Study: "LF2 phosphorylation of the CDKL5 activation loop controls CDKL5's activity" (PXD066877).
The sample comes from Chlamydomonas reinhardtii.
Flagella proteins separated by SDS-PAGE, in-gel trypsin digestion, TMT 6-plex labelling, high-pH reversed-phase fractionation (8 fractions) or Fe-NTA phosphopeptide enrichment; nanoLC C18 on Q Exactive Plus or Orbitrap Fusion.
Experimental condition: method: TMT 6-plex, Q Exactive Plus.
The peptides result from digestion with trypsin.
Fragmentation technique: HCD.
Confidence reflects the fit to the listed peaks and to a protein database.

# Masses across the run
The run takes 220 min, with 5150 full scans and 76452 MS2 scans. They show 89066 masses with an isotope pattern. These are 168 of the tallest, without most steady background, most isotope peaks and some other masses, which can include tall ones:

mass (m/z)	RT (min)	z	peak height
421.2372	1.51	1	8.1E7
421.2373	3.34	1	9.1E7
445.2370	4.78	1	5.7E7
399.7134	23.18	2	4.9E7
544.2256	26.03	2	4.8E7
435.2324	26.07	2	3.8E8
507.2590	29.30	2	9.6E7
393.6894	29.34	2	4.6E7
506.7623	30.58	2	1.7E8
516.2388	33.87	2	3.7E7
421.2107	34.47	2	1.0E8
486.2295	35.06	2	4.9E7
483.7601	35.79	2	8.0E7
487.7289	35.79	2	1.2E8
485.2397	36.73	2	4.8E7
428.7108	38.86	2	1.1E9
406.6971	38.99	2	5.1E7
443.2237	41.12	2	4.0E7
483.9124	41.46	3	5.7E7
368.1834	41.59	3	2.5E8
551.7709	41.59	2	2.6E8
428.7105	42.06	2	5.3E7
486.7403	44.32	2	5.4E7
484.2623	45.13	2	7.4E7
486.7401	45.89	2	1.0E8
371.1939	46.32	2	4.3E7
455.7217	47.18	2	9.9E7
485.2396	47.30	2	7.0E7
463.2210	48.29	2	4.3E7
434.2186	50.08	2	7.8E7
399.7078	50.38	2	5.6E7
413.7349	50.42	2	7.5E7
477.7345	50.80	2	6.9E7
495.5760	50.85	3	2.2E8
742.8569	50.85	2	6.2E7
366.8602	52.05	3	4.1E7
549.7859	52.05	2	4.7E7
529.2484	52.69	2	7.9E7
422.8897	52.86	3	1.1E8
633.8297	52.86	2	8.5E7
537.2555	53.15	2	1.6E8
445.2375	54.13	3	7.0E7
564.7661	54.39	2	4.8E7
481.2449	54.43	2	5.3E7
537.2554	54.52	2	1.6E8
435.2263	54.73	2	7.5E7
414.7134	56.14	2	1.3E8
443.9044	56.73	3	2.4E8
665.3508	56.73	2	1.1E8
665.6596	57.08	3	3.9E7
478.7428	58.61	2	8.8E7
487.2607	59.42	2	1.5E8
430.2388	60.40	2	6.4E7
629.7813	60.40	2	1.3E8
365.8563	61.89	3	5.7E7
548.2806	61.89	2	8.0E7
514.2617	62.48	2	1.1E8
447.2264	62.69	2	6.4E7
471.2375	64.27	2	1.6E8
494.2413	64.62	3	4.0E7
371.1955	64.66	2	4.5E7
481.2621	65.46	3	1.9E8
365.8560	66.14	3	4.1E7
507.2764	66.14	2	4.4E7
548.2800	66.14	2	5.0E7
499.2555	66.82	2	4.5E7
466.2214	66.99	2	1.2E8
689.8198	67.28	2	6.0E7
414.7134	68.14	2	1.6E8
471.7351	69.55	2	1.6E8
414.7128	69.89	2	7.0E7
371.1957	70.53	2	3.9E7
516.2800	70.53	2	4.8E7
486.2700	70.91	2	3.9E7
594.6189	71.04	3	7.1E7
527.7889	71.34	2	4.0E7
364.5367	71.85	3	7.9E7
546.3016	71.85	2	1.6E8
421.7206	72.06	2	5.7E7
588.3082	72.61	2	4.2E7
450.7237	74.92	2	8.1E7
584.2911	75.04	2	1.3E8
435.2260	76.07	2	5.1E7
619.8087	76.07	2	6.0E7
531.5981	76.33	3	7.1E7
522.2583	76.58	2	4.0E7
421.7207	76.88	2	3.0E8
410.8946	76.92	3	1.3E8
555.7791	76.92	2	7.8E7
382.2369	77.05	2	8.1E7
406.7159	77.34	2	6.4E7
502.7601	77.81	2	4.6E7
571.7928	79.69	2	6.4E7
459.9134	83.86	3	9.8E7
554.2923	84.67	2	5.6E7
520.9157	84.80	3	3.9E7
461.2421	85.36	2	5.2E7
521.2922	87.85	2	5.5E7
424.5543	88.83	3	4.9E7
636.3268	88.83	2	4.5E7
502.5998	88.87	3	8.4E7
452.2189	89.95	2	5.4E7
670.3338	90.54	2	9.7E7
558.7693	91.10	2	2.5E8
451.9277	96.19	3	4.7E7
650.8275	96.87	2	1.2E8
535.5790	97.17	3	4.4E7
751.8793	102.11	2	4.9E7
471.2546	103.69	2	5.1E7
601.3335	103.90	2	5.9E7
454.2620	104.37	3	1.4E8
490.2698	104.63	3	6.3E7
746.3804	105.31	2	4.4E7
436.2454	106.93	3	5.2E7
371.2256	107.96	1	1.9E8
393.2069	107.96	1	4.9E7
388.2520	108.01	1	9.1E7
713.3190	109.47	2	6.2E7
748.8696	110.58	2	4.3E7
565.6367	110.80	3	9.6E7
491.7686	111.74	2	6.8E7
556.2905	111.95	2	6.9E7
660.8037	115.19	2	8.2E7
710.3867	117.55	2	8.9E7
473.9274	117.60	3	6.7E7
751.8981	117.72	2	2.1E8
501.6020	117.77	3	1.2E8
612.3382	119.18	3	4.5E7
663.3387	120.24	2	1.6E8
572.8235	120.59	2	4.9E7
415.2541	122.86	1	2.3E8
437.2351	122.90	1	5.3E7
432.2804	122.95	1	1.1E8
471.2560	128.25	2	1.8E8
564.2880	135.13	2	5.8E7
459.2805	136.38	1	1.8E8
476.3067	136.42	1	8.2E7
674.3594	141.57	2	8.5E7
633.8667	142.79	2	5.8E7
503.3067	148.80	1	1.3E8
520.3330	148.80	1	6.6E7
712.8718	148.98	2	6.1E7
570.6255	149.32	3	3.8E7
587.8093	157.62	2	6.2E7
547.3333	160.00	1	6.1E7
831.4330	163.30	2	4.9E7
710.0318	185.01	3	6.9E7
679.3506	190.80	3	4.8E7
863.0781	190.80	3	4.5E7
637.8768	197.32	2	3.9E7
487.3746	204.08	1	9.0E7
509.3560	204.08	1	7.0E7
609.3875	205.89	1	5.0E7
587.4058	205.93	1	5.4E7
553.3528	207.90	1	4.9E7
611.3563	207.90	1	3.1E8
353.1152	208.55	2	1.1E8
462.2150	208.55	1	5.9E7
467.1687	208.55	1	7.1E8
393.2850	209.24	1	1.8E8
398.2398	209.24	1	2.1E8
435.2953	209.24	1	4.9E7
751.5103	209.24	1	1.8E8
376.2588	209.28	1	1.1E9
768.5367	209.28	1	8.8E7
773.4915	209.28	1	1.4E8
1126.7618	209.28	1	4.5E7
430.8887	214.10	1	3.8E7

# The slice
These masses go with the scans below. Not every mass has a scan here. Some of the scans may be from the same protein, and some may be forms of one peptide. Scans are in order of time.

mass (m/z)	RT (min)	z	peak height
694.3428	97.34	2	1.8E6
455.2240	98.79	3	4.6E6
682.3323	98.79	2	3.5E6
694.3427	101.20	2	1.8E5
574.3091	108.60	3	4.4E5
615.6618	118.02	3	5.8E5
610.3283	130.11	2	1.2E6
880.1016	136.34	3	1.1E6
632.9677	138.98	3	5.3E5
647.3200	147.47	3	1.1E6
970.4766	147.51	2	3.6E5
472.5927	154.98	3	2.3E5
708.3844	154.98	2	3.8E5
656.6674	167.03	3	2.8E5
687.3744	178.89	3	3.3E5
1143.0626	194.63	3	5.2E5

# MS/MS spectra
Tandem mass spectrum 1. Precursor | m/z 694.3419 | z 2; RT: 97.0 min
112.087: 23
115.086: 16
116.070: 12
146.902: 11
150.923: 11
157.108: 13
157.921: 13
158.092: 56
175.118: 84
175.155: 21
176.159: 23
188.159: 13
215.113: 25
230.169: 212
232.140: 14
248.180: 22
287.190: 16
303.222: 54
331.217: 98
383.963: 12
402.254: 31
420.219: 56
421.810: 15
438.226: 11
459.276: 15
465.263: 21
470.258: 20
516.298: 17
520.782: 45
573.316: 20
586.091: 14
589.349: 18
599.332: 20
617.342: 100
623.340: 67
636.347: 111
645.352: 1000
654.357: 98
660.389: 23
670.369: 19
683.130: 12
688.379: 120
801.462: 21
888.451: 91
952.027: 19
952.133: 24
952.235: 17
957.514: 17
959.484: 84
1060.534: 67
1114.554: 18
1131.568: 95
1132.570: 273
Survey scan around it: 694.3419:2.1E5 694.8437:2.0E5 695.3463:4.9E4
Annotated peaks:
| m/z | ion |
|---|---|
| 175.118 | y1 +R |
| 232.140 | y2 +G |
| 420.219 | y4 +ST |
| 331.217 | b1 +(+229.16)-T |
| 402.254 | b2 +A |
| 459.276 | b3 +G |
| 516.298 | b4 +G |
| 617.342 | b5 +T |
| 688.379 | b6 +A |
| 801.462 | b7 +L |
| 157.108 | y1-H2O |
| 158.092 | y1-NH3 |
| 215.113 | y2-NH3 |
| 888.451 | y10-H3PO4 |
| 959.484 | y11-H3PO4 |
| 599.332 | b5-H2O |
| 670.369 | b6-H2O |
| 957.514 | b9-H3PO4 |
| 303.222 | a1 |
| 589.349 | a5 |
| 660.389 | a6 |
| 645.352 | prec-H3PO4++ |
| 112.087 | immonium R-NH3 |
| 230.169 | whole tag |
Best match: (+229.16)-TAGGTALS(+79.97)STGR
How sure: fairly confident
Source protein: Uncharacterized protein (CHLRE_14g623350v5, A0A2K3CY58)

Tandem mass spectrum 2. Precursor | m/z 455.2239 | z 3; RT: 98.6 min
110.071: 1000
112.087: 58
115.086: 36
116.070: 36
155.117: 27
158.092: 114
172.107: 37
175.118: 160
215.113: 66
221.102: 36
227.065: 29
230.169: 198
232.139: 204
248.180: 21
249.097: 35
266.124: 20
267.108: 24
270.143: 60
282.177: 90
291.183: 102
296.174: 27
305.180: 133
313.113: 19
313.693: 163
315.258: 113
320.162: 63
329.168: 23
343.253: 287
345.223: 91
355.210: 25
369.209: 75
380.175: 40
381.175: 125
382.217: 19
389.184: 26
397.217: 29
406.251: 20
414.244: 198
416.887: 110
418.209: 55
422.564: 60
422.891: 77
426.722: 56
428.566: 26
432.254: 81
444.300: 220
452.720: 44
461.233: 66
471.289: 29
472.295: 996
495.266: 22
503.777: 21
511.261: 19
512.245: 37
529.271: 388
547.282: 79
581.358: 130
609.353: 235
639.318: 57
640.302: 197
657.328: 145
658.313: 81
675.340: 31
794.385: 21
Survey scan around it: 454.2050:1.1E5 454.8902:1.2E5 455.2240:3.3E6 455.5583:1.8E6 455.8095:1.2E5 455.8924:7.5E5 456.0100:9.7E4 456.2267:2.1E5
Annotated peaks:
| m/z | ion |
|---|---|
| 175.118 | y1 +R |
| 232.139 | y2 +G |
| 345.223 | y3 +L |
| 343.253 | b1 +(+229.16)-L |
| 472.295 | b2 +E |
| 609.353 | b3 +H |
| 305.180 | b3++ |
| 369.209 | b4++ +Q |
| 426.722 | b5++ +D |
| 158.092 | y1-NH3 |
| 215.113 | y2-NH3 |
| 414.244 | y4-H3PO4 |
| 529.271 | y5-H3PO4 |
| 657.328 | y6-H3PO4 |
| 329.168 | y6-H3PO4++ |
| 794.385 | y7-H3PO4 |
| 296.174 | b3-H2O++ |
| 418.209 | b5-NH3++ |
| 461.233 | b6-H3PO4++ |
| 315.258 | a1 |
| 444.300 | a2 |
| 581.358 | a3 |
| 422.564 | prec-H3PO4+++ |
| 249.097 | int EH-H2O |
| 266.124 | int HQ |
| 267.108 | int EH |
| 110.071 | immonium H |
| 112.087 | immonium R-NH3 |
| 230.169 | whole tag |
Best match: (+229.16)-LEHQDS(+79.97)LGR
How sure: confident
Source protein: Uncharacterized protein (CHLRE_16g680342v5, A0A2K3CVY4)

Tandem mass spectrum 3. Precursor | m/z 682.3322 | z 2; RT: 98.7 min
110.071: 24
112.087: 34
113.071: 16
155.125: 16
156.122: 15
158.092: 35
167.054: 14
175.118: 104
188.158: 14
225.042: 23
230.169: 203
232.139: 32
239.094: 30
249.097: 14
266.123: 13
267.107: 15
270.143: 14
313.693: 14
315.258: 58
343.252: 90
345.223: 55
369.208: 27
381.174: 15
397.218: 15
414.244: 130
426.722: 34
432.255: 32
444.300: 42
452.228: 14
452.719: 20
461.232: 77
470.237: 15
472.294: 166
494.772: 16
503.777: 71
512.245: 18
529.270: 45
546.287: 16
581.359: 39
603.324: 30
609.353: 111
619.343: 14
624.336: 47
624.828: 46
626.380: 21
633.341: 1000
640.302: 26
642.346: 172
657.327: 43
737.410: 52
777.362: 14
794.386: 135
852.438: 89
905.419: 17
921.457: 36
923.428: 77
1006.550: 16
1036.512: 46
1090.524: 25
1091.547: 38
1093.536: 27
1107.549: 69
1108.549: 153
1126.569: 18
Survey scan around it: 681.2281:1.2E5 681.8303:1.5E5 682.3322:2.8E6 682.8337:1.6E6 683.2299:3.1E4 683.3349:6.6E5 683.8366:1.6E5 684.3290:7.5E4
Same neutral mass as scan 2, in a different charge state and at about the same time. Shared peaks include that scan's b1, b2, b3, b4++, b5++, y1, y2 and y3.
Annotated peaks:
| m/z | ion |
|---|---|
| 175.118 | y1 +R |
| 232.139 | y2 +G |
| 345.223 | y3 +L |
| 343.252 | b1 +(+229.16)-L |
| 472.294 | b2 +E |
| 609.353 | b3 +H |
| 737.410 | b4 +Q |
| 369.208 | b4++ |
| 852.438 | b5 +D |
| 426.722 | b5++ |
| 158.092 | y1-NH3 |
| 414.244 | y4-H3PO4 |
| 529.270 | y5-H3PO4 |
| 657.327 | y6-H3PO4 |
| 794.386 | y7-H3PO4 |
| 923.428 | y8-H3PO4 |
| 921.457 | b6-H3PO4 |
| 461.232 | b6-H3PO4++ |
| 546.287 | b8-H3PO4++ |
| 315.258 | a1 |
| 444.300 | a2 |
| 581.359 | a3 |
| 633.341 | prec-H3PO4++ |
| 249.097 | int EH-H2O |
| 266.123 | int HQ |
| 267.107 | int EH |
| 110.071 | immonium H |
| 112.087 | immonium R-NH3 |
| 230.169 | whole tag |
Best match: (+229.16)-LEHQDS(+79.97)LGR
How sure: confident
Source protein: Uncharacterized protein (CHLRE_16g680342v5, A0A2K3CVY4)

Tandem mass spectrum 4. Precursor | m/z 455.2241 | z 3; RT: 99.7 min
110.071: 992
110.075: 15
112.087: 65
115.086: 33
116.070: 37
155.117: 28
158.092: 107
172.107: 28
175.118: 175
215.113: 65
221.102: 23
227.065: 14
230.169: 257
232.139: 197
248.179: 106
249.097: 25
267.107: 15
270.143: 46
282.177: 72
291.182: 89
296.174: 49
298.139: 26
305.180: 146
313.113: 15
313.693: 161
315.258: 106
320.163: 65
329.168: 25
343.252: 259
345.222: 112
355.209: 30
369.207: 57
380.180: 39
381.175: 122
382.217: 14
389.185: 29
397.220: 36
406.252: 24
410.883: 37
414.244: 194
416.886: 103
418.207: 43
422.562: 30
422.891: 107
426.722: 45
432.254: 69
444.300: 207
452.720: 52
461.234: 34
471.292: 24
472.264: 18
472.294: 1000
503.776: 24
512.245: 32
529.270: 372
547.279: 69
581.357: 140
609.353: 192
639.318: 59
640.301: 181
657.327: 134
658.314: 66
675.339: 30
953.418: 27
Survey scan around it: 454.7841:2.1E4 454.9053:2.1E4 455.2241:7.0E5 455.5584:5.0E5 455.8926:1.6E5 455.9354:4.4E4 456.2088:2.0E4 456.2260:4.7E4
Same precursor as scan 2. Recurring here: scan 2's b2, b3, b3++, b4++, b5++, y1, y2 and y3.
Annotated peaks:
| m/z | ion |
|---|---|
| 175.118 | y1 +R |
| 232.139 | y2 +G |
| 345.222 | y3 +L |
| 343.252 | b1 +(+229.16)-L |
| 472.294 | b2 +E |
| 609.353 | b3 +H |
| 305.180 | b3++ |
| 369.207 | b4++ +Q |
| 426.722 | b5++ +D |
| 158.092 | y1-NH3 |
| 215.113 | y2-NH3 |
| 414.244 | y4-H3PO4 |
| 529.270 | y5-H3PO4 |
| 657.327 | y6-H3PO4 |
| 329.168 | y6-H3PO4++ |
| 296.174 | b3-H2O++ |
| 418.207 | b5-NH3++ |
| 461.234 | b6-H3PO4++ |
| 315.258 | a1 |
| 444.300 | a2 |
| 581.357 | a3 |
| 422.562 | prec-H3PO4+++ |
| 249.097 | int EH-H2O |
| 267.107 | int EH |
| 110.071 | immonium H |
| 112.087 | immonium R-NH3 |
| 230.169 | whole tag |
Best match: (+229.16)-LEHQDS(+79.97)LGR
How sure: confident
Source protein: Uncharacterized protein (CHLRE_16g680342v5, A0A2K3CVY4)

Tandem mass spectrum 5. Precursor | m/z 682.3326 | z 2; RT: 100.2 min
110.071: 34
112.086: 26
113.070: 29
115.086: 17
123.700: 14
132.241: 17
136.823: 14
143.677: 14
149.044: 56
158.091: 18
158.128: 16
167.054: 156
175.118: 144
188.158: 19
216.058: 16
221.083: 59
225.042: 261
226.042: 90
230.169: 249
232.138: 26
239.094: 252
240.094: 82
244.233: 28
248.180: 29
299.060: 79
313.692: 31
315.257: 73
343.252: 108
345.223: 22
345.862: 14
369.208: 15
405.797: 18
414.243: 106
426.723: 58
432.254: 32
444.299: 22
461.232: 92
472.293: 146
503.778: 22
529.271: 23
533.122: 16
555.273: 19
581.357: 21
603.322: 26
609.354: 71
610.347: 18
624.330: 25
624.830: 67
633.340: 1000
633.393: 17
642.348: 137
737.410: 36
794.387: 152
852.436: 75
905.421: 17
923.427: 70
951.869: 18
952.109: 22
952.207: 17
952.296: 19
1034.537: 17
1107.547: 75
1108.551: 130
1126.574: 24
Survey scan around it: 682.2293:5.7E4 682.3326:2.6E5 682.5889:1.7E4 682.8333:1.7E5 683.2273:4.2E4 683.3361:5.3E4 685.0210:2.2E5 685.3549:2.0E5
The same neutral mass as scan 4, at another charge. Shared peaks include that scan's b1, b2, b3, b4++, b5++, y1, y2 and y3.
Annotated peaks:
| m/z | ion |
|---|---|
| 175.118 | y1 +R |
| 232.138 | y2 +G |
| 345.223 | y3 +L |
| 343.252 | b1 +(+229.16)-L |
| 472.293 | b2 +E |
| 609.354 | b3 +H |
| 737.410 | b4 +Q |
| 369.208 | b4++ |
| 852.436 | b5 +D |
| 426.723 | b5++ |
| 158.091 | y1-NH3 |
| 414.243 | y4-H3PO4 |
| 529.271 | y5-H3PO4 |
| 794.387 | y7-H3PO4 |
| 923.427 | y8-H3PO4 |
| 461.232 | b6-H3PO4++ |
| 1034.537 | b7-H3PO4 |
| 315.257 | a1 |
| 444.299 | a2 |
| 581.357 | a3 |
| 633.340 | prec-H3PO4++ |
| 110.071 | immonium H |
| 112.086 | immonium R-NH3 |
| 230.169 | whole tag |
Best match: (+229.16)-LEHQDS(+79.97)LGR
How sure: confident
Source protein: Uncharacterized protein (CHLRE_16g680342v5, A0A2K3CVY4)

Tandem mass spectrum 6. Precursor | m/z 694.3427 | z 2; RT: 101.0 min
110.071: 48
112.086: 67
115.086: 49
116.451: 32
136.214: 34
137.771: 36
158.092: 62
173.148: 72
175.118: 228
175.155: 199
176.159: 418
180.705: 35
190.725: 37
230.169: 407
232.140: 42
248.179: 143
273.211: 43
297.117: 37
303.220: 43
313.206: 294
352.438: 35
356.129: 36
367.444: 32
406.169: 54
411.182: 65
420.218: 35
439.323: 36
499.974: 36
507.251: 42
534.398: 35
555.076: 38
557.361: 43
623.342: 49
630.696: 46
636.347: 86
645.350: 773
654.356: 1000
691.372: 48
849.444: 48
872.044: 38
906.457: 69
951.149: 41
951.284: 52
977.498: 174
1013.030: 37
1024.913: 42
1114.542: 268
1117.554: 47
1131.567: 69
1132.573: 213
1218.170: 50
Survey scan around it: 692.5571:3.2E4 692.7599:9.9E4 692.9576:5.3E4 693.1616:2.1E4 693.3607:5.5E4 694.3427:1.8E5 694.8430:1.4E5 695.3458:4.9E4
The same precursor as scan 1, but 4 min later. A modification may sit on another residue here, which would move the fragments between the two sites. The peaks in common include scan 1's y1, y2 and y4.
Annotated peaks:
| m/z | ion |
|---|---|
| 175.118 | y1 +R |
| 232.140 | y2 +G |
| 420.218 | y4 +ST |
| 507.251 | y5 +S |
| 691.372 | y7 +AL |
| 849.444 | y9 +GT |
| 906.457 | y10 +G |
| 977.498 | y11 +A |
| 411.182 | b1 +(+229.16)-T(+79.97) |
| 158.092 | y1-NH3 |
| 645.350 | prec-H3PO4++ |
| 112.086 | immonium R-NH3 |
| 230.169 | whole tag |
Best match: (+229.16)-T(+79.97)AGGTALSSTGR
How sure: confident
Source protein: Uncharacterized protein (CHLRE_14g623350v5, A0A2K3CY58)

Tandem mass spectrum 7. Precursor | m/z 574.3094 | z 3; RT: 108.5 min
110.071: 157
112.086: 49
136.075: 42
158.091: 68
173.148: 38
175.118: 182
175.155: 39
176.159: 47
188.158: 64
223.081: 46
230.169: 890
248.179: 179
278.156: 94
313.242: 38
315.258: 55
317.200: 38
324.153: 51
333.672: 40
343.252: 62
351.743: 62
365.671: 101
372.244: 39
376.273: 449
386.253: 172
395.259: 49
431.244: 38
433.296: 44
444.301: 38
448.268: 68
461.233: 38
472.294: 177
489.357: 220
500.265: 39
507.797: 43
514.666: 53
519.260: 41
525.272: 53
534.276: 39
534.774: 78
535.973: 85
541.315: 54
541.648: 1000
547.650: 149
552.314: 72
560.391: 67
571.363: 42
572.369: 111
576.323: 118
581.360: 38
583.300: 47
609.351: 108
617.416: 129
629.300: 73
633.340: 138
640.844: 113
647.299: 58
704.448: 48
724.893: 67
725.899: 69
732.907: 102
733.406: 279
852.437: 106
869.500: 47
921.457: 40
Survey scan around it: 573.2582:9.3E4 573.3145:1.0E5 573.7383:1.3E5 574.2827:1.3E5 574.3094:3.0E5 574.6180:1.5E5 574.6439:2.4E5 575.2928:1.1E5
Compared with scan 5, this peptide measures about 357.26 Da heavier. Shared peaks include scan 5's b1, b2, b3 and b5.
Annotated peaks:
| m/z | ion |
|---|---|
| 376.273 | y1 +K(+229.16) |
| 351.743 | y4++ +LGR |
| 343.252 | b1 +(+229.16)-L |
| 472.294 | b2 +E |
| 609.351 | b3 +H |
| 852.437 | b5 +QD |
| 572.369 | y3-NH3 |
| 386.253 | y5-H3PO4++ |
| 507.797 | y7-H3PO4++ |
| 576.323 | y8-H3PO4++ |
| 640.844 | y9-H3PO4++ |
| 921.457 | b6-H3PO4 |
| 461.233 | b6-H3PO4++ |
| 315.258 | a1 |
| 444.301 | a2 |
| 581.360 | a3 |
| 541.648 | prec-H3PO4+++ |
| 110.071 | immonium H |
| 112.086 | immonium R-NH3 |
| 230.169 | whole tag |
Best match: (+229.16)-LEHQDS(+79.97)LGRK(+229.16)
How sure: confident
Source protein: Uncharacterized protein (CHLRE_16g680342v5, A0A2K3CVY4)

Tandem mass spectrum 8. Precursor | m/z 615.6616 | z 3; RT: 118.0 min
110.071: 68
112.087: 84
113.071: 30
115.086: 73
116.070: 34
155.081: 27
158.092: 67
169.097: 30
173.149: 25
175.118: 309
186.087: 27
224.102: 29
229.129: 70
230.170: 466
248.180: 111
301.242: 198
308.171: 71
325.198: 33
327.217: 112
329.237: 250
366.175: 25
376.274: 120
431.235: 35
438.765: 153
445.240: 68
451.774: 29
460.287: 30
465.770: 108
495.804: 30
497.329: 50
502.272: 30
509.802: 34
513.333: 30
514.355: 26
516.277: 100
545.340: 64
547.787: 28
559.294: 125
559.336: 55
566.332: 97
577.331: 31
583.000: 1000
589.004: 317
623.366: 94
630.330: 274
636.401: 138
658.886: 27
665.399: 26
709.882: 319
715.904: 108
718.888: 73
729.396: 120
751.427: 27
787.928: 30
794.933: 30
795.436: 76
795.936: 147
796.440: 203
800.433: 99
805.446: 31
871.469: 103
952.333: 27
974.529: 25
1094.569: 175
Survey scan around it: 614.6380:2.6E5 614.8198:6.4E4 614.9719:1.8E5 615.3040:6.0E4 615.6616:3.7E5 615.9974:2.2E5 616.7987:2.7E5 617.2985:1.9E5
Annotated peaks:
| m/z | ion |
|---|---|
| 175.118 | y1 +R |
| 431.235 | y5 |
| 502.272 | y6 +A |
| 559.294 | y7 +G |
| 630.330 | y8 +A |
| 729.396 | y9 +V |
| 800.433 | y10 +A |
| 871.469 | y11 +A |
| 329.237 | b1 +(+229.16)-V |
| 497.329 | b3 +PA |
| 327.217 | b4++ +R |
| 158.092 | y1-NH3 |
| 229.129 | y2-NH3 |
| 1094.569 | y14-H3PO4 |
| 547.787 | y14-H3PO4++ |
| 709.882 | y17-H3PO4++ |
| 636.401 | b4-NH3 |
| 438.765 | b7-H3PO4++ |
| 509.802 | b9-H3PO4++ |
| 559.336 | b10-H3PO4++ |
| 623.366 | b12-H3PO4++ |
| 658.886 | b13-H3PO4++ |
| 715.904 | b15-H3PO4++ |
| 751.427 | b16-H3PO4++ |
| 301.242 | a1 |
| 583.000 | prec-H3PO4+++ |
| 155.081 | int PG |
| 169.097 | int PA |
| 186.087 | int GAG |
| 325.198 | int PAR |
| 112.087 | immonium R-NH3 |
| 230.170 | whole tag |
Best match: (+229.16)-VPARPGS(+79.97)AAVAGAGGAAR
How sure: confident
Source protein: Uncharacterized protein (CHLRE_07g356050v5, A0A2K3DLM3)

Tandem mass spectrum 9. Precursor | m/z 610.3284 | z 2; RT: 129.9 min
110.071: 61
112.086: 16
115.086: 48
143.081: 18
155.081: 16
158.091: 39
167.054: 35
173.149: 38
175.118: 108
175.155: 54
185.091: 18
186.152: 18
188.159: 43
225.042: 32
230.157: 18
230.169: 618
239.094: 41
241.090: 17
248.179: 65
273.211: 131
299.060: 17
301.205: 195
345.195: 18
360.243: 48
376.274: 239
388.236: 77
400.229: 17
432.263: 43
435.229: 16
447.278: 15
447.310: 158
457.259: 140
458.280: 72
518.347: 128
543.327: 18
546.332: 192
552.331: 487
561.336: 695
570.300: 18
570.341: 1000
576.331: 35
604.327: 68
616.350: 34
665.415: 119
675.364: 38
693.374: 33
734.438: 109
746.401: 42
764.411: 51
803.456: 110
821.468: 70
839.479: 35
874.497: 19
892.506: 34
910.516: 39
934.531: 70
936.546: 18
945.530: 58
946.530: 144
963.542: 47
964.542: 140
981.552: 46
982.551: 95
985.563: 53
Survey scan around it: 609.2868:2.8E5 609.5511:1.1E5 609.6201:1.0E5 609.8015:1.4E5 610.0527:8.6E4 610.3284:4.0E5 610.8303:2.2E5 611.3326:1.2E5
Annotated peaks:
| m/z | ion |
|---|---|
| 376.274 | y1 +K(+229.16) |
| 447.310 | y2 +A |
| 518.347 | y3 +A |
| 665.415 | y4 +F |
| 301.205 | b1 +(+229.16)-A |
| 388.236 | b2 +S |
| 734.438 | y5-H3PO4 |
| 821.468 | y6-H3PO4 |
| 457.259 | b3-H3PO4 |
| 604.327 | b4-H3PO4 |
| 675.364 | b5-H3PO4 |
| 746.401 | b6-H3PO4 |
| 273.211 | a1 |
| 360.243 | a2 |
| 561.336 | prec-H3PO4++ |
| 230.169 | whole tag |
Best match: (+229.16)-ASS(+79.97)FAAK(+229.16)
How sure: confident
Source protein: Inositol hexakisphosphate and diphosphoinositol-pentakisphosphate kinase (CHLRE_03g185500v5, A0A2K3DY21)

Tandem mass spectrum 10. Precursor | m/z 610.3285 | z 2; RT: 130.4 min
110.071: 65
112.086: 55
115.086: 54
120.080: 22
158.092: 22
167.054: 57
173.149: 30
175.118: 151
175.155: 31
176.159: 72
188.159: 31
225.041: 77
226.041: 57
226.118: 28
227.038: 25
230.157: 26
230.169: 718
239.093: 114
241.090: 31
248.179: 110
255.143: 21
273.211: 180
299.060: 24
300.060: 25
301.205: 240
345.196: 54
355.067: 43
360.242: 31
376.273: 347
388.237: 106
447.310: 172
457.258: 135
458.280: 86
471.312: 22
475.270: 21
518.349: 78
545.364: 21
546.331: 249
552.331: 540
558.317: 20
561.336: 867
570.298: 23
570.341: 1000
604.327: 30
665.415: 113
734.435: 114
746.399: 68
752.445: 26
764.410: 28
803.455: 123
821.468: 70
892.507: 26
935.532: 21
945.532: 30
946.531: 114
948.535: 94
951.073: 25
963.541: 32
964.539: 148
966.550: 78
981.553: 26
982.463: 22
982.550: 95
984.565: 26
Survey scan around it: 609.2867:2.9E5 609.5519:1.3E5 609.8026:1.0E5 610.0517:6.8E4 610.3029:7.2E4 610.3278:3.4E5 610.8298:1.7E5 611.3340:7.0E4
The same precursor as scan 9. Recurring here: scan 9's b1, b2, y1, y2, y3 and y4.
Annotated peaks:
| m/z | ion |
|---|---|
| 376.273 | y1 +K(+229.16) |
| 447.310 | y2 +A |
| 518.349 | y3 +A |
| 665.415 | y4 +F |
| 301.205 | b1 +(+229.16)-A |
| 388.237 | b2 +S |
| 734.435 | y5-H3PO4 |
| 821.468 | y6-H3PO4 |
| 457.258 | b3-H3PO4 |
| 604.327 | b4-H3PO4 |
| 746.399 | b6-H3PO4 |
| 273.211 | a1 |
| 360.242 | a2 |
| 561.336 | prec-H3PO4++ |
| 120.080 | immonium F |
| 230.169 | whole tag |
Best match: (+229.16)-ASS(+79.97)FAAK(+229.16)
How sure: fairly confident
Source protein: Inositol hexakisphosphate and diphosphoinositol-pentakisphosphate kinase (CHLRE_03g185500v5, A0A2K3DY21)

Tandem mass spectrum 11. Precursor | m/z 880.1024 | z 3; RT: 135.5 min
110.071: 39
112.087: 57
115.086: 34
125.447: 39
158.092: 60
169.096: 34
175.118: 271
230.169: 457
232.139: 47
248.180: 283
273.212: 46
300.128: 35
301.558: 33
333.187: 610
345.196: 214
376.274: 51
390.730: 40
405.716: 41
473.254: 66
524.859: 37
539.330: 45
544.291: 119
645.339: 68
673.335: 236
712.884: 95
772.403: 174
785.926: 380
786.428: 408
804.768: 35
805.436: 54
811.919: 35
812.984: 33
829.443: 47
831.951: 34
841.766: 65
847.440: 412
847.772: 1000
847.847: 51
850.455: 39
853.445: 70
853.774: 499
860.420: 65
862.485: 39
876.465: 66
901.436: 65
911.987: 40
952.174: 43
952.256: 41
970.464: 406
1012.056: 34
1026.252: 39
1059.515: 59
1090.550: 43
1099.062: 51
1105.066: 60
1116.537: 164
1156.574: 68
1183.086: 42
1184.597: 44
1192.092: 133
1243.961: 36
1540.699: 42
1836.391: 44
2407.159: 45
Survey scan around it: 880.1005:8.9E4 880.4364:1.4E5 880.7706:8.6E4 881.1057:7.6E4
Annotated peaks:
| m/z | ion |
|---|---|
| 175.118 | y1 +R |
| 232.139 | y2 +G |
| 333.187 | y3 +T |
| 860.420 | y10 |
| 1059.515 | y13 +GAA |
| 1116.537 | y14 +G |
| 785.926 | y16++ +PK(+229.16) |
| 345.196 | b1 +(+229.16)-D |
| 473.254 | b2 +Q |
| 544.291 | b3 +A |
| 673.335 | b4 +E |
| 772.403 | b5 +V |
| 901.436 | b6 +E |
| 2407.159 | b21 |
| 158.092 | y1-NH3 |
| 970.464 | b7-H3PO4 |
| 712.884 | b9-H3PO4++ |
| 805.436 | b12-H3PO4++ |
| 876.465 | b14-H3PO4++ |
| 911.987 | b15-H3PO4++ |
| 645.339 | a4 |
| 847.440 | prec-H3PO4+++ |
| 112.087 | immonium R-NH3 |
| 230.169 | whole tag |
| 786.428 | y16++ M+1 |
| 847.772 | prec-H3PO4+++ M+1 |
Best match: (+229.16)-DQAEVES(+79.97)PK(+229.16)GGAAAAGAAADTGR
How sure: confident
Source protein: Endonuclease/exonuclease/phosphatase domain-containing protein (CHLRE_07g330900v5, A0A2K3DJY3)

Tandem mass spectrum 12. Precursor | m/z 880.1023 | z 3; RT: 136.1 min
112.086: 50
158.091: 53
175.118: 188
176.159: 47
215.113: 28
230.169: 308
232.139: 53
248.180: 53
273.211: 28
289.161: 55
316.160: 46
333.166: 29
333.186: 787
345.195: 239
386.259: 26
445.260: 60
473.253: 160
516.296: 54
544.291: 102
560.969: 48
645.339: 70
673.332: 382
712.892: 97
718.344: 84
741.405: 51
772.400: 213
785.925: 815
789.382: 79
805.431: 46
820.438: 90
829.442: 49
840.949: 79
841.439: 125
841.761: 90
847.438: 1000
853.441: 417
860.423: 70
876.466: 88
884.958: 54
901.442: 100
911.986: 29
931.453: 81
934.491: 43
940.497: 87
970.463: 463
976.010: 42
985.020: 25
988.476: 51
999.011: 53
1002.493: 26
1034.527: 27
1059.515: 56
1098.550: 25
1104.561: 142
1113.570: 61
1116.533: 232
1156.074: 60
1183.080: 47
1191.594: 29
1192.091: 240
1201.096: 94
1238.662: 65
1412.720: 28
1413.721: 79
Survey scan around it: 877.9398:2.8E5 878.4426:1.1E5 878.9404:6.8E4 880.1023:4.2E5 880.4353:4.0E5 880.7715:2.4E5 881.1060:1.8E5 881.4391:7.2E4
The same precursor as scan 11. The peaks in common include scan 11's b6, y1, y2, y3, y10, y13, y14 and y16++.
Annotated peaks:
| m/z | ion |
|---|---|
| 175.118 | y1 +R |
| 232.139 | y2 +G |
| 333.186 | y3 +T |
| 718.344 | y8 |
| 789.382 | y9 +A |
| 860.423 | y10 +A |
| 931.453 | y11 +A |
| 1002.493 | y12 +A |
| 1059.515 | y13 +G |
| 1116.533 | y14 +G |
| 785.925 | y16++ +PK(+229.16) |
| 345.195 | b1 +(+229.16)-D |
| 473.253 | b2 +Q |
| 544.291 | b3 +A |
| 673.332 | b4 +E |
| 772.400 | b5 +V |
| 901.442 | b6 +E |
| 158.091 | y1-NH3 |
| 215.113 | y2-NH3 |
| 316.160 | y3-NH3 |
| 820.438 | y17-H3PO4++ |
| 884.958 | y18-H3PO4++ |
| 934.491 | y19-H3PO4++ |
| 999.011 | y20-H3PO4++ |
| 1034.527 | y21-H3PO4++ |
| 1098.550 | y22-H3PO4++ |
| 970.463 | b7-H3PO4 |
| 712.892 | b9-H3PO4++ |
| 741.405 | b10-H3PO4++ |
| 805.431 | b12-H3PO4++ |
| 840.949 | b13-H3PO4++ |
| 876.466 | b14-H3PO4++ |
| 911.986 | b15-H3PO4++ |
| 940.497 | b16-H3PO4++ |
| 976.010 | b17-H3PO4++ |
| 1104.561 | b20-H3PO4++ |
| 445.260 | a2 |
| 516.296 | a3 |
| 645.339 | a4 |
| 847.438 | prec-H3PO4+++ |
| 112.086 | immonium R-NH3 |
| 230.169 | whole tag |
Best match: (+229.16)-DQAEVES(+79.97)PK(+229.16)GGAAAAGAAADTGR
How sure: confident
Source protein: Endonuclease/exonuclease/phosphatase domain-containing protein (CHLRE_07g330900v5, A0A2K3DJY3)

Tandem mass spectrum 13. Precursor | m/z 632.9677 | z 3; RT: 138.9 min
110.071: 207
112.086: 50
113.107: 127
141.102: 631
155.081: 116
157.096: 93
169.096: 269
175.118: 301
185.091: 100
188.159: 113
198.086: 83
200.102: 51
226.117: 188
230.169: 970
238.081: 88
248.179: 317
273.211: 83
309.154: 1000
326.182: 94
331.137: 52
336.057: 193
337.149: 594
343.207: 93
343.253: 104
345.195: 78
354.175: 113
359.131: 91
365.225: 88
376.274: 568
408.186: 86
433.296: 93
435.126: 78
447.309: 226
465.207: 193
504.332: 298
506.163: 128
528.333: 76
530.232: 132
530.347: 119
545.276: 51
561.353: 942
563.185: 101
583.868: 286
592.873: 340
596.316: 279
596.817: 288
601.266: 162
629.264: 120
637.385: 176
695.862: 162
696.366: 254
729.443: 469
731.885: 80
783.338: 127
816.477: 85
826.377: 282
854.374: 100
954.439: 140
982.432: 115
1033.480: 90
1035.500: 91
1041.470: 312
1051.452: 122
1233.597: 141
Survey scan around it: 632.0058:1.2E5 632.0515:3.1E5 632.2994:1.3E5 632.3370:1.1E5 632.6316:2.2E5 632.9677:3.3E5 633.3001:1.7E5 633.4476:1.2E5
Annotated peaks:
| m/z | ion |
|---|---|
| 376.274 | y1 +K(+229.16) |
| 447.309 | y2 +A |
| 504.332 | y3 +G |
| 561.353 | y4 +G |
| 826.377 | b6 |
| 1041.470 | b8 +TN |
| 273.211 | a1 |
| 230.169 | whole tag |
Best match: (+229.16)-ALAS(+79.97)SSTNT(+79.97)GGGGAK(+229.16)
How sure: doubtful
Competing matches: (+229.16)-ALASS(+79.97)STNT(+79.97)GGGGAK(+229.16) (doubtful)
Source protein: Protein kinase domain-containing protein (CHLRE_02g081950v5, A0A2K3E0L7), if the peptide is right

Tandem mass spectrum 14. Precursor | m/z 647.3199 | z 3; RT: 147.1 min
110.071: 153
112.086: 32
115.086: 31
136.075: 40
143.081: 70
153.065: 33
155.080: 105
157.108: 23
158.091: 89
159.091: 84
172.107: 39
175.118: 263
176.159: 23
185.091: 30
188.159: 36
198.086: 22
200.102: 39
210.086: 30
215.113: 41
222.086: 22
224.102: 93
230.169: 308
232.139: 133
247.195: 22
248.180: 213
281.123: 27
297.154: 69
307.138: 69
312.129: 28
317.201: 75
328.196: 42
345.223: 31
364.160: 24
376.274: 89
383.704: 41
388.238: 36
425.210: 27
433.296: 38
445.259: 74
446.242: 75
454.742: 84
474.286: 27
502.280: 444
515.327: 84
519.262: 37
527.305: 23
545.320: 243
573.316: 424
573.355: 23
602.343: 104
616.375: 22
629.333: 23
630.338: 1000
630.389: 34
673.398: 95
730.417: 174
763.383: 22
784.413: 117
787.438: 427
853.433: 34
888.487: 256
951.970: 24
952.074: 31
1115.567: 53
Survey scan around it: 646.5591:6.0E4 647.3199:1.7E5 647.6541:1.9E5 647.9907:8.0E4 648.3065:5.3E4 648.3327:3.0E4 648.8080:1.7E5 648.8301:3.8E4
Annotated peaks:
| m/z | ion |
|---|---|
| 175.118 | y1 +R |
| 232.139 | y2 +G |
| 345.223 | y3 +L |
| 515.327 | y5 +GL |
| 616.375 | y6 +T |
| 673.398 | y7 +G |
| 730.417 | y8 +G |
| 787.438 | y9 +G |
| 888.487 | y10 +T |
| 317.201 | b1 +(+229.16)-S |
| 388.238 | b2 +A |
| 445.259 | b3 +G |
| 502.280 | b4 +G |
| 573.316 | b5 +A |
| 630.338 | b6 +G |
| 784.413 | b8 +PG |
| 157.108 | y1-H2O |
| 158.091 | y1-NH3 |
| 215.113 | y2-NH3 |
| 328.196 | y3-NH3 |
| 1115.567 | y13-H3PO4 |
| 763.383 | y19-H3PO4++ |
| 853.433 | b9-H3PO4 |
| 474.286 | a4 |
| 545.320 | a5 |
| 602.343 | a6 |
| 155.080 | int GP |
| 112.086 | immonium R-NH3 |
| 230.169 | whole tag |
Best match: (+229.16)-SAGGAGPGS(+79.97)TTGGGTGLLGR
How sure: leaning
Competing matches: (+229.16)-SAGGAGPGST(+79.97)TGGGTGLLGR (doubtful)
Source protein: Uncharacterized protein (CHLRE_14g623350v5, A0A2K3CY58)

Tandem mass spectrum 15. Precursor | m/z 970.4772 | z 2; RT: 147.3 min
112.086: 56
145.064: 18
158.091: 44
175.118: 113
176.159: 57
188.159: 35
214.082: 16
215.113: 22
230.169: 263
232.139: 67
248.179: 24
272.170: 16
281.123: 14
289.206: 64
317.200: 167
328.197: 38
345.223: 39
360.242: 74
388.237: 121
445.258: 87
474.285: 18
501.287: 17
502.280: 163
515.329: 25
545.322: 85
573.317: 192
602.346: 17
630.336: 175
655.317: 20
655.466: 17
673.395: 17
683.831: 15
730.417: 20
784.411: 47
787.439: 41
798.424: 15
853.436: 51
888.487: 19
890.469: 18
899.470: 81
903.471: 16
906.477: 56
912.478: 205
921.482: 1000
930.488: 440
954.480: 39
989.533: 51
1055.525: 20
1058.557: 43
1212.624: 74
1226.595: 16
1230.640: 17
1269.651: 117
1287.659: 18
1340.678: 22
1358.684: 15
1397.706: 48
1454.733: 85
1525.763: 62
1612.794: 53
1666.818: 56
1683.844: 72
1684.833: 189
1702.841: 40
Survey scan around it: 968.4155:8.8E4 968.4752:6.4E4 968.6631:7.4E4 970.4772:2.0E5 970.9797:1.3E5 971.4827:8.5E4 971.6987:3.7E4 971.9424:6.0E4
Annotated peaks:
| m/z | ion |
|---|---|
| 175.118 | y1 +R |
| 232.139 | y2 +G |
| 345.223 | y3 +L |
| 515.329 | y5 +GL |
| 673.395 | y7 +GT |
| 730.417 | y8 +G |
| 787.439 | y9 +G |
| 888.487 | y10 +T |
| 989.533 | y11 +T |
| 317.200 | b1 +(+229.16)-S |
| 388.237 | b2 +A |
| 445.258 | b3 +G |
| 502.280 | b4 +G |
| 573.317 | b5 +A |
| 630.336 | b6 +G |
| 784.411 | b8 +PG |
| 158.091 | y1-NH3 |
| 215.113 | y2-NH3 |
| 328.197 | y3-NH3 |
| 1058.557 | y12-H3PO4 |
| 1212.624 | y14-H3PO4 |
| 1269.651 | y15-H3PO4 |
| 1340.678 | y16-H3PO4 |
| 1397.706 | y17-H3PO4 |
| 1454.733 | y18-H3PO4 |
| 1525.763 | y19-H3PO4 |
| 853.436 | b9-H3PO4 |
| 954.480 | b10-H3PO4 |
| 1055.525 | b11-H3PO4 |
| 1226.595 | b14-H3PO4 |
| 289.206 | a1 |
| 360.242 | a2 |
| 474.285 | a4 |
| 545.322 | a5 |
| 602.346 | a6 |
| 921.482 | prec-H3PO4++ |
| 112.086 | immonium R-NH3 |
| 230.169 | whole tag |
Best match: (+229.16)-SAGGAGPGS(+79.97)TTGGGTGLLGR
How sure: confident
Source protein: Uncharacterized protein (CHLRE_14g623350v5, A0A2K3CY58)

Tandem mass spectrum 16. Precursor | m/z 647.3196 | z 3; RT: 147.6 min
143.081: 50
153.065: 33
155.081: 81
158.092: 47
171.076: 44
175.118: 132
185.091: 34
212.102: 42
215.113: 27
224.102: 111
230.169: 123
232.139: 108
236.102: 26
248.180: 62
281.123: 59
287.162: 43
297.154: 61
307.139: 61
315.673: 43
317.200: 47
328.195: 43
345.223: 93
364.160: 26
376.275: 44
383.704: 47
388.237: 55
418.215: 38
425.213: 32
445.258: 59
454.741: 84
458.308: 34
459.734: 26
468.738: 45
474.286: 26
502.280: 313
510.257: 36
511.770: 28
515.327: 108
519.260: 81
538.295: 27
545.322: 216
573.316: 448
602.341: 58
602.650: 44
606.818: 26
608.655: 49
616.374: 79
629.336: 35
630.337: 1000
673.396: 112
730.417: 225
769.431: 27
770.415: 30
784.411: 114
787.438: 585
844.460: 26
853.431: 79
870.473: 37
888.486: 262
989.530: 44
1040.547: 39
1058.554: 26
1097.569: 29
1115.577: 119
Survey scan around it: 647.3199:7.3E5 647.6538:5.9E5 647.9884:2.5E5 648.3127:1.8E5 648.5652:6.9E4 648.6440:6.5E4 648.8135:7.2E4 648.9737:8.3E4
The same neutral mass as scan 15, at another charge and at about the same time. Recurring here: that scan's y2, y3, y5, y7, y8, y9, y10 and y11.
Annotated peaks:
| m/z | ion |
|---|---|
| 175.118 | y1 +R |
| 232.139 | y2 +G |
| 345.223 | y3 +L |
| 458.308 | y4 +L |
| 515.327 | y5 +G |
| 616.374 | y6 +T |
| 673.396 | y7 +G |
| 730.417 | y8 +G |
| 787.438 | y9 +G |
| 888.486 | y10 +T |
| 989.530 | y11 +T |
| 317.200 | b1 +(+229.16)-S |
| 388.237 | b2 +A |
| 445.258 | b3 +G |
| 502.280 | b4 +G |
| 573.316 | b5 +A |
| 630.337 | b6 +G |
| 784.411 | b8 +PG |
| 158.092 | y1-NH3 |
| 215.113 | y2-NH3 |
| 328.195 | y3-NH3 |
| 769.431 | y9-H2O |
| 770.415 | y9-NH3 |
| 870.473 | y10-H2O |
| 1058.554 | y12-H3PO4 |
| 1115.577 | y13-H3PO4 |
| 606.818 | y14-H3PO4++ |
| 853.431 | b9-H3PO4 |
| 474.286 | a4 |
| 545.322 | a5 |
| 602.341 | a6 |
| 155.081 | int GP |
| 212.102 | int GPG |
| 230.169 | whole tag |
Best match: (+229.16)-SAGGAGPGS(+79.97)TTGGGTGLLGR
How sure: fairly confident
Source protein: Uncharacterized protein (CHLRE_14g623350v5, A0A2K3CY58)

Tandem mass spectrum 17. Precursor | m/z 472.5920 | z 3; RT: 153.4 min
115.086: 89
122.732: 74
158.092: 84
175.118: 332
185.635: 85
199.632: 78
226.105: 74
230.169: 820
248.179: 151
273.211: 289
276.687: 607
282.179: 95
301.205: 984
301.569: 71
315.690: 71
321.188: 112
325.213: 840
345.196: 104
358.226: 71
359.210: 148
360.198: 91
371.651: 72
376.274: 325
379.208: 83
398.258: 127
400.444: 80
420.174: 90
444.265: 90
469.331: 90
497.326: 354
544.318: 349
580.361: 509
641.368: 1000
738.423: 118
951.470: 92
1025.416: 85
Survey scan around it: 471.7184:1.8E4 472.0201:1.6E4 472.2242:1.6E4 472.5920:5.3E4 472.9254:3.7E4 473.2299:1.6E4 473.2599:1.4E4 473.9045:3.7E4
Annotated peaks:
| m/z | ion |
|---|---|
| 175.118 | y1 +R |
| 360.198 | y3 +AN |
| 544.318 | y5 +AL |
| 641.368 | y6 +P |
| 321.188 | y6++ |
| 738.423 | y7 +P |
| 301.205 | b1 +(+229.16)-A |
| 398.258 | b2 +P |
| 497.326 | b3 +V |
| 158.092 | y1-NH3 |
| 580.361 | b4-H3PO4 |
| 273.211 | a1 |
| 469.331 | a3 |
| 282.179 | int PAL |
| 230.169 | whole tag |
Best match: (+229.16)-APVT(+79.97)PPALANR
How sure: confident
Source protein: Uncharacterized protein (CHLRE_07g356050v5, A0A2K3DLM3)

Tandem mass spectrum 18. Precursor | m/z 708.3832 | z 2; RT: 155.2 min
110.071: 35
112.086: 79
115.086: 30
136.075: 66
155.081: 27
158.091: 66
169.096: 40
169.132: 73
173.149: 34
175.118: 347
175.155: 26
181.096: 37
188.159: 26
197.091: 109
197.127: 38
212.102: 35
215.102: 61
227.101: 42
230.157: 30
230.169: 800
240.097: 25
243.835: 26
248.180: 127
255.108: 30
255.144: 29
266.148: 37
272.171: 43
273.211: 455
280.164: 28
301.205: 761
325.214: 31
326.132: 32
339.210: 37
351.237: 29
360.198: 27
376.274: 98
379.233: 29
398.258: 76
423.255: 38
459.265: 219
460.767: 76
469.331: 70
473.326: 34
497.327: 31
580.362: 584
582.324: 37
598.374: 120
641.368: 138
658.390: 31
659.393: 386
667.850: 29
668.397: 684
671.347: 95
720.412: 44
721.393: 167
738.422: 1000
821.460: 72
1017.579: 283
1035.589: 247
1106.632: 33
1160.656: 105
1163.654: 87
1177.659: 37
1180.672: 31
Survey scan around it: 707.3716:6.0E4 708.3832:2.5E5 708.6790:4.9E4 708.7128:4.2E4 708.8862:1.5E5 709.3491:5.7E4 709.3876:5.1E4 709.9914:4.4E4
Same neutral mass as scan 17, in a different charge state, but 2 min later. The peaks in common include that scan's b1, b2, b3, y1, y3, y6 and y7.
Annotated peaks:
| m/z | ion |
|---|---|
| 175.118 | y1 +R |
| 360.198 | y3 +AN |
| 641.368 | y6 +PAL |
| 738.422 | y7 +P |
| 301.205 | b1 +(+229.16)-A |
| 398.258 | b2 +P |
| 497.327 | b3 +V |
| 158.091 | y1-NH3 |
| 721.393 | y7-NH3 |
| 821.460 | y8-H3PO4 |
| 460.767 | y9-H3PO4++ |
| 1017.579 | y10-H3PO4 |
| 580.362 | b4-H3PO4 |
| 273.211 | a1 |
| 469.331 | a3 |
| 659.393 | prec-H3PO4++ |
| 169.096 | int PA |
| 169.132 | int PV-CO |
| 197.127 | int PV |
| 266.148 | int PPA |
| 379.233 | int PPAL |
| 112.086 | immonium R-NH3 |
| 230.169 | whole tag |
Best match: (+229.16)-APVT(+79.97)PPALANR
How sure: confident
Source protein: Uncharacterized protein (CHLRE_07g356050v5, A0A2K3DLM3)

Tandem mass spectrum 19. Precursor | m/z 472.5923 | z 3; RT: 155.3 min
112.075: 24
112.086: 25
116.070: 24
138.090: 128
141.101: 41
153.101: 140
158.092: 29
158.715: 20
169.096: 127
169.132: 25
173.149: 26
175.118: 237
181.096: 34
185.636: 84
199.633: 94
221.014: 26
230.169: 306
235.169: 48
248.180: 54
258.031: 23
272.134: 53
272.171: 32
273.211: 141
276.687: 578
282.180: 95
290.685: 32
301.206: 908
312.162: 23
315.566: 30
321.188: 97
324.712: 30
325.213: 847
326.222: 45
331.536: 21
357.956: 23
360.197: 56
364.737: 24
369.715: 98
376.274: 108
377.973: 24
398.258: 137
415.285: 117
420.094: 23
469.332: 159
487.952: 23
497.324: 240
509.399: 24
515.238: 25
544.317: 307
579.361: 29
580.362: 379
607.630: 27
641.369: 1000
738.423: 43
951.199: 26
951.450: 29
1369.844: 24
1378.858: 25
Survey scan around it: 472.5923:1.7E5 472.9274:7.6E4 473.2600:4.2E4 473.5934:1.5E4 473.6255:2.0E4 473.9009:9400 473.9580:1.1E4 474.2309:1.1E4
The same precursor as scan 17, but 2 min later. Shared peaks include scan 17's b2, b3, y1, y3, y5, y6, y6++ and y7.
Annotated peaks:
| m/z | ion |
|---|---|
| 175.118 | y1 +R |
| 360.197 | y3 +AN |
| 544.317 | y5 +AL |
| 641.369 | y6 +P |
| 321.188 | y6++ |
| 738.423 | y7 +P |
| 369.715 | y7++ |
| 301.206 | b1 +(+229.16)-A |
| 398.258 | b2 +P |
| 497.324 | b3 +V |
| 158.092 | y1-NH3 |
| 272.134 | y2-NH3 |
| 580.362 | b4-H3PO4 |
| 273.211 | a1 |
| 469.332 | a3 |
| 141.101 | int PA-CO |
| 169.096 | int PA |
| 282.180 | int PAL |
| 112.086 | immonium R-NH3 |
| 230.169 | whole tag |
Best match: (+229.16)-APVT(+79.97)PPALANR
How sure: confident
Source protein: Uncharacterized protein (CHLRE_07g356050v5, A0A2K3DLM3)

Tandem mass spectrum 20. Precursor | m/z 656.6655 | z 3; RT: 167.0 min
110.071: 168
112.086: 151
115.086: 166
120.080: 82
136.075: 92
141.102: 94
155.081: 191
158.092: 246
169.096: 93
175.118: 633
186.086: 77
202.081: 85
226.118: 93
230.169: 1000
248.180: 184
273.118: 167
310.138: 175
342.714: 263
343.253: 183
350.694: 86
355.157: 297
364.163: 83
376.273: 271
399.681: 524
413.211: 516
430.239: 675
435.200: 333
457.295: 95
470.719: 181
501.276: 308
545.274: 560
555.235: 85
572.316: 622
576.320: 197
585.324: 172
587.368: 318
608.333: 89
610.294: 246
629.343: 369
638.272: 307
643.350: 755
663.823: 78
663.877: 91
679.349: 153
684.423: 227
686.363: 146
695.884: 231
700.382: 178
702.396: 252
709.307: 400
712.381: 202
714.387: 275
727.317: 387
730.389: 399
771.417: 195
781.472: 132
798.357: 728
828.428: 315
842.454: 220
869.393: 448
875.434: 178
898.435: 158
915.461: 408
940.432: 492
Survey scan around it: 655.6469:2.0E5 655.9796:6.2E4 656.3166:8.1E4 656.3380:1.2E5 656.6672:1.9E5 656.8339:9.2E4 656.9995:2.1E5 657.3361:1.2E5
Annotated peaks:
| m/z | ion |
|---|---|
| 175.118 | y1 +R |
| 430.239 | y4 +PGT |
| 501.276 | y5 +A |
| 572.316 | y6 +A |
| 643.350 | y7 +A |
| 714.387 | y8 +A |
| 828.428 | y9 +N |
| 915.461 | y10 +S |
| 555.235 | b3 +(+229.16)-SS(+79.97)A |
| 727.317 | b5 +TA |
| 798.357 | b6 +A |
| 869.393 | b7 +A |
| 940.432 | b8 +A |
| 158.092 | y1-NH3 |
| 413.211 | y4-NH3 |
| 898.435 | y10-NH3 |
| 638.272 | b4-H2O |
| 629.343 | b5-H3PO4 |
| 709.307 | b5-H2O |
| 700.382 | b6-H3PO4 |
| 771.417 | b7-H3PO4 |
| 842.454 | b8-H3PO4 |
| 141.102 | int AP-CO |
| 155.081 | int PG |
| 169.096 | int AP |
| 186.086 | int NA |
| 202.081 | int SN |
| 226.118 | int APG |
| 273.118 | int SNA |
| 112.086 | immonium R-NH3 |
| 230.169 | whole tag |
Best match: (+229.16)-SS(+79.97)ATAAAALSNAAAAPGTR
How sure: leaning
Competing matches: (+229.16)-S(+79.97)SATAAAALSNAAAAPGTR (doubtful)
Source protein: Uncharacterized protein (CHLRE_07g356050v5, A0A2K3DLM3)

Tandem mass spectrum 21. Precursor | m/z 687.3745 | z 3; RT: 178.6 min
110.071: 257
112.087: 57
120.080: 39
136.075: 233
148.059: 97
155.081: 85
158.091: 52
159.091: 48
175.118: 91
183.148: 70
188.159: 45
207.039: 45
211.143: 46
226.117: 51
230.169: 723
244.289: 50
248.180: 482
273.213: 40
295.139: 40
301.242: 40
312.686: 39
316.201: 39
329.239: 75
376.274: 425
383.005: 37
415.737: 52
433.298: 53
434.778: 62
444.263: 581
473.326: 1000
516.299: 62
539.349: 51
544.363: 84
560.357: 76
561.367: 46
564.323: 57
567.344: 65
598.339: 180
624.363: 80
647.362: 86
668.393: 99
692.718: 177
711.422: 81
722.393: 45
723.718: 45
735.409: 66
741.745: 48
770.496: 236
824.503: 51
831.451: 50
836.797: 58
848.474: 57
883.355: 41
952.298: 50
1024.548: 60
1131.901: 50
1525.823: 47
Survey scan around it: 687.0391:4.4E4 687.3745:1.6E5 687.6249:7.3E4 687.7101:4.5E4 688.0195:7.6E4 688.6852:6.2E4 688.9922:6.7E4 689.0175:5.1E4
Annotated peaks:
| m/z | ion |
|---|---|
| 376.274 | y1 +K(+229.16) |
| 473.326 | y2 +P |
| 560.357 | y3 +S |
| 770.496 | y5 +PL |
| 567.344 | b3 +(+229.16)-LSH |
| 668.393 | b4 +T |
| 848.474 | b6-CH4SO |
| 539.349 | a3 |
| 110.071 | immonium H |
| 230.169 | whole tag |
Best match: (+229.16)-LSHTPM(+15.99)IS(+79.97)PPLSPK(+229.16) at M+1
How sure: tentative
Source protein: Inositol hexakisphosphate and diphosphoinositol-pentakisphosphate kinase (CHLRE_03g185500v5, A0A2K3DY21), if the peptide is right

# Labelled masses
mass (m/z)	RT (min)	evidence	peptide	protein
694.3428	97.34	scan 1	(+229.16)-TAGGTALS(+79.97)STGR	Uncharacterized protein (A0A2K3CY58)
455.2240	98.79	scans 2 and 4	(+229.16)-LEHQDS(+79.97)LGR	Uncharacterized protein (A0A2K3CVY4)
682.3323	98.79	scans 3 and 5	(+229.16)-LEHQDS(+79.97)LGR	Uncharacterized protein (A0A2K3CVY4)
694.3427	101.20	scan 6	(+229.16)-T(+79.97)AGGTALSSTGR	Uncharacterized protein (A0A2K3CY58)
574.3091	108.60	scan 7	(+229.16)-LEHQDS(+79.97)LGRK(+229.16)	Uncharacterized protein (A0A2K3CVY4)
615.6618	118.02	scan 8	(+229.16)-VPARPGS(+79.97)AAVAGAGGAAR	Uncharacterized protein (A0A2K3DLM3)
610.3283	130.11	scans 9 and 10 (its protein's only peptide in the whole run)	(+229.16)-ASS(+79.97)FAAK(+229.16)	Inositol hexakisphosphate and diphosphoinositol-pentakisphosphate kinase (A0A2K3DY21) (rests on one peptide)
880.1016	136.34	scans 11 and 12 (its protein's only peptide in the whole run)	(+229.16)-DQAEVES(+79.97)PK(+229.16)GGAAAAGAAADTGR	Endonuclease/exonuclease/phosphatase domain-containing protein (A0A2K3DJY3) (rests on one peptide)
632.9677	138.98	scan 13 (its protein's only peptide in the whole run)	(+229.16)-ALAS(+79.97)SSTNT(+79.97)GGGGAK(+229.16) (only a guess)	Protein kinase domain-containing protein (A0A2K3E0L7), if the peptide is right (rests on one peptide)
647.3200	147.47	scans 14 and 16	(+229.16)-SAGGAGPGS(+79.97)TTGGGTGLLGR	Uncharacterized protein (A0A2K3CY58)
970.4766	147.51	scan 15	(+229.16)-SAGGAGPGS(+79.97)TTGGGTGLLGR	Uncharacterized protein (A0A2K3CY58)
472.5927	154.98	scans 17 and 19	(+229.16)-APVT(+79.97)PPALANR	Uncharacterized protein (A0A2K3DLM3)
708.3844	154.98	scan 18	(+229.16)-APVT(+79.97)PPALANR	Uncharacterized protein (A0A2K3DLM3)
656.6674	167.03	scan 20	(+229.16)-SS(+79.97)ATAAAALSNAAAAPGTR (site uncertain)	Uncharacterized protein (A0A2K3DLM3)
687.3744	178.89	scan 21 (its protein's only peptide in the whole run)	(+229.16)-LSHTPM(+15.99)IS(+79.97)PPLSPK(+229.16) at M+1 (uncertain)	Inositol hexakisphosphate and diphosphoinositol-pentakisphosphate kinase (A0A2K3DY21), if the peptide is right (rests on one peptide)
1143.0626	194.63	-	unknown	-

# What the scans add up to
- Scans 1, 6, 14, 15 and 16: 2 peptides of Uncharacterized protein (CHLRE_14g623350v5, A0A2K3CY58). These scans cover residues 18-29 and 427-446 of its 536 residues.
- Scans 2, 3, 4, 5 and 7: 2 peptides of Uncharacterized protein (CHLRE_16g680342v5, A0A2K3CVY4). These scans cover residues 557-566 of its 585 residues.
- Scans 8, 17, 18, 19 and 20: 3 peptides of Uncharacterized protein (CHLRE_07g356050v5, A0A2K3DLM3). These scans cover residues 56-66, 437-454 and 675-693 of its 869 residues.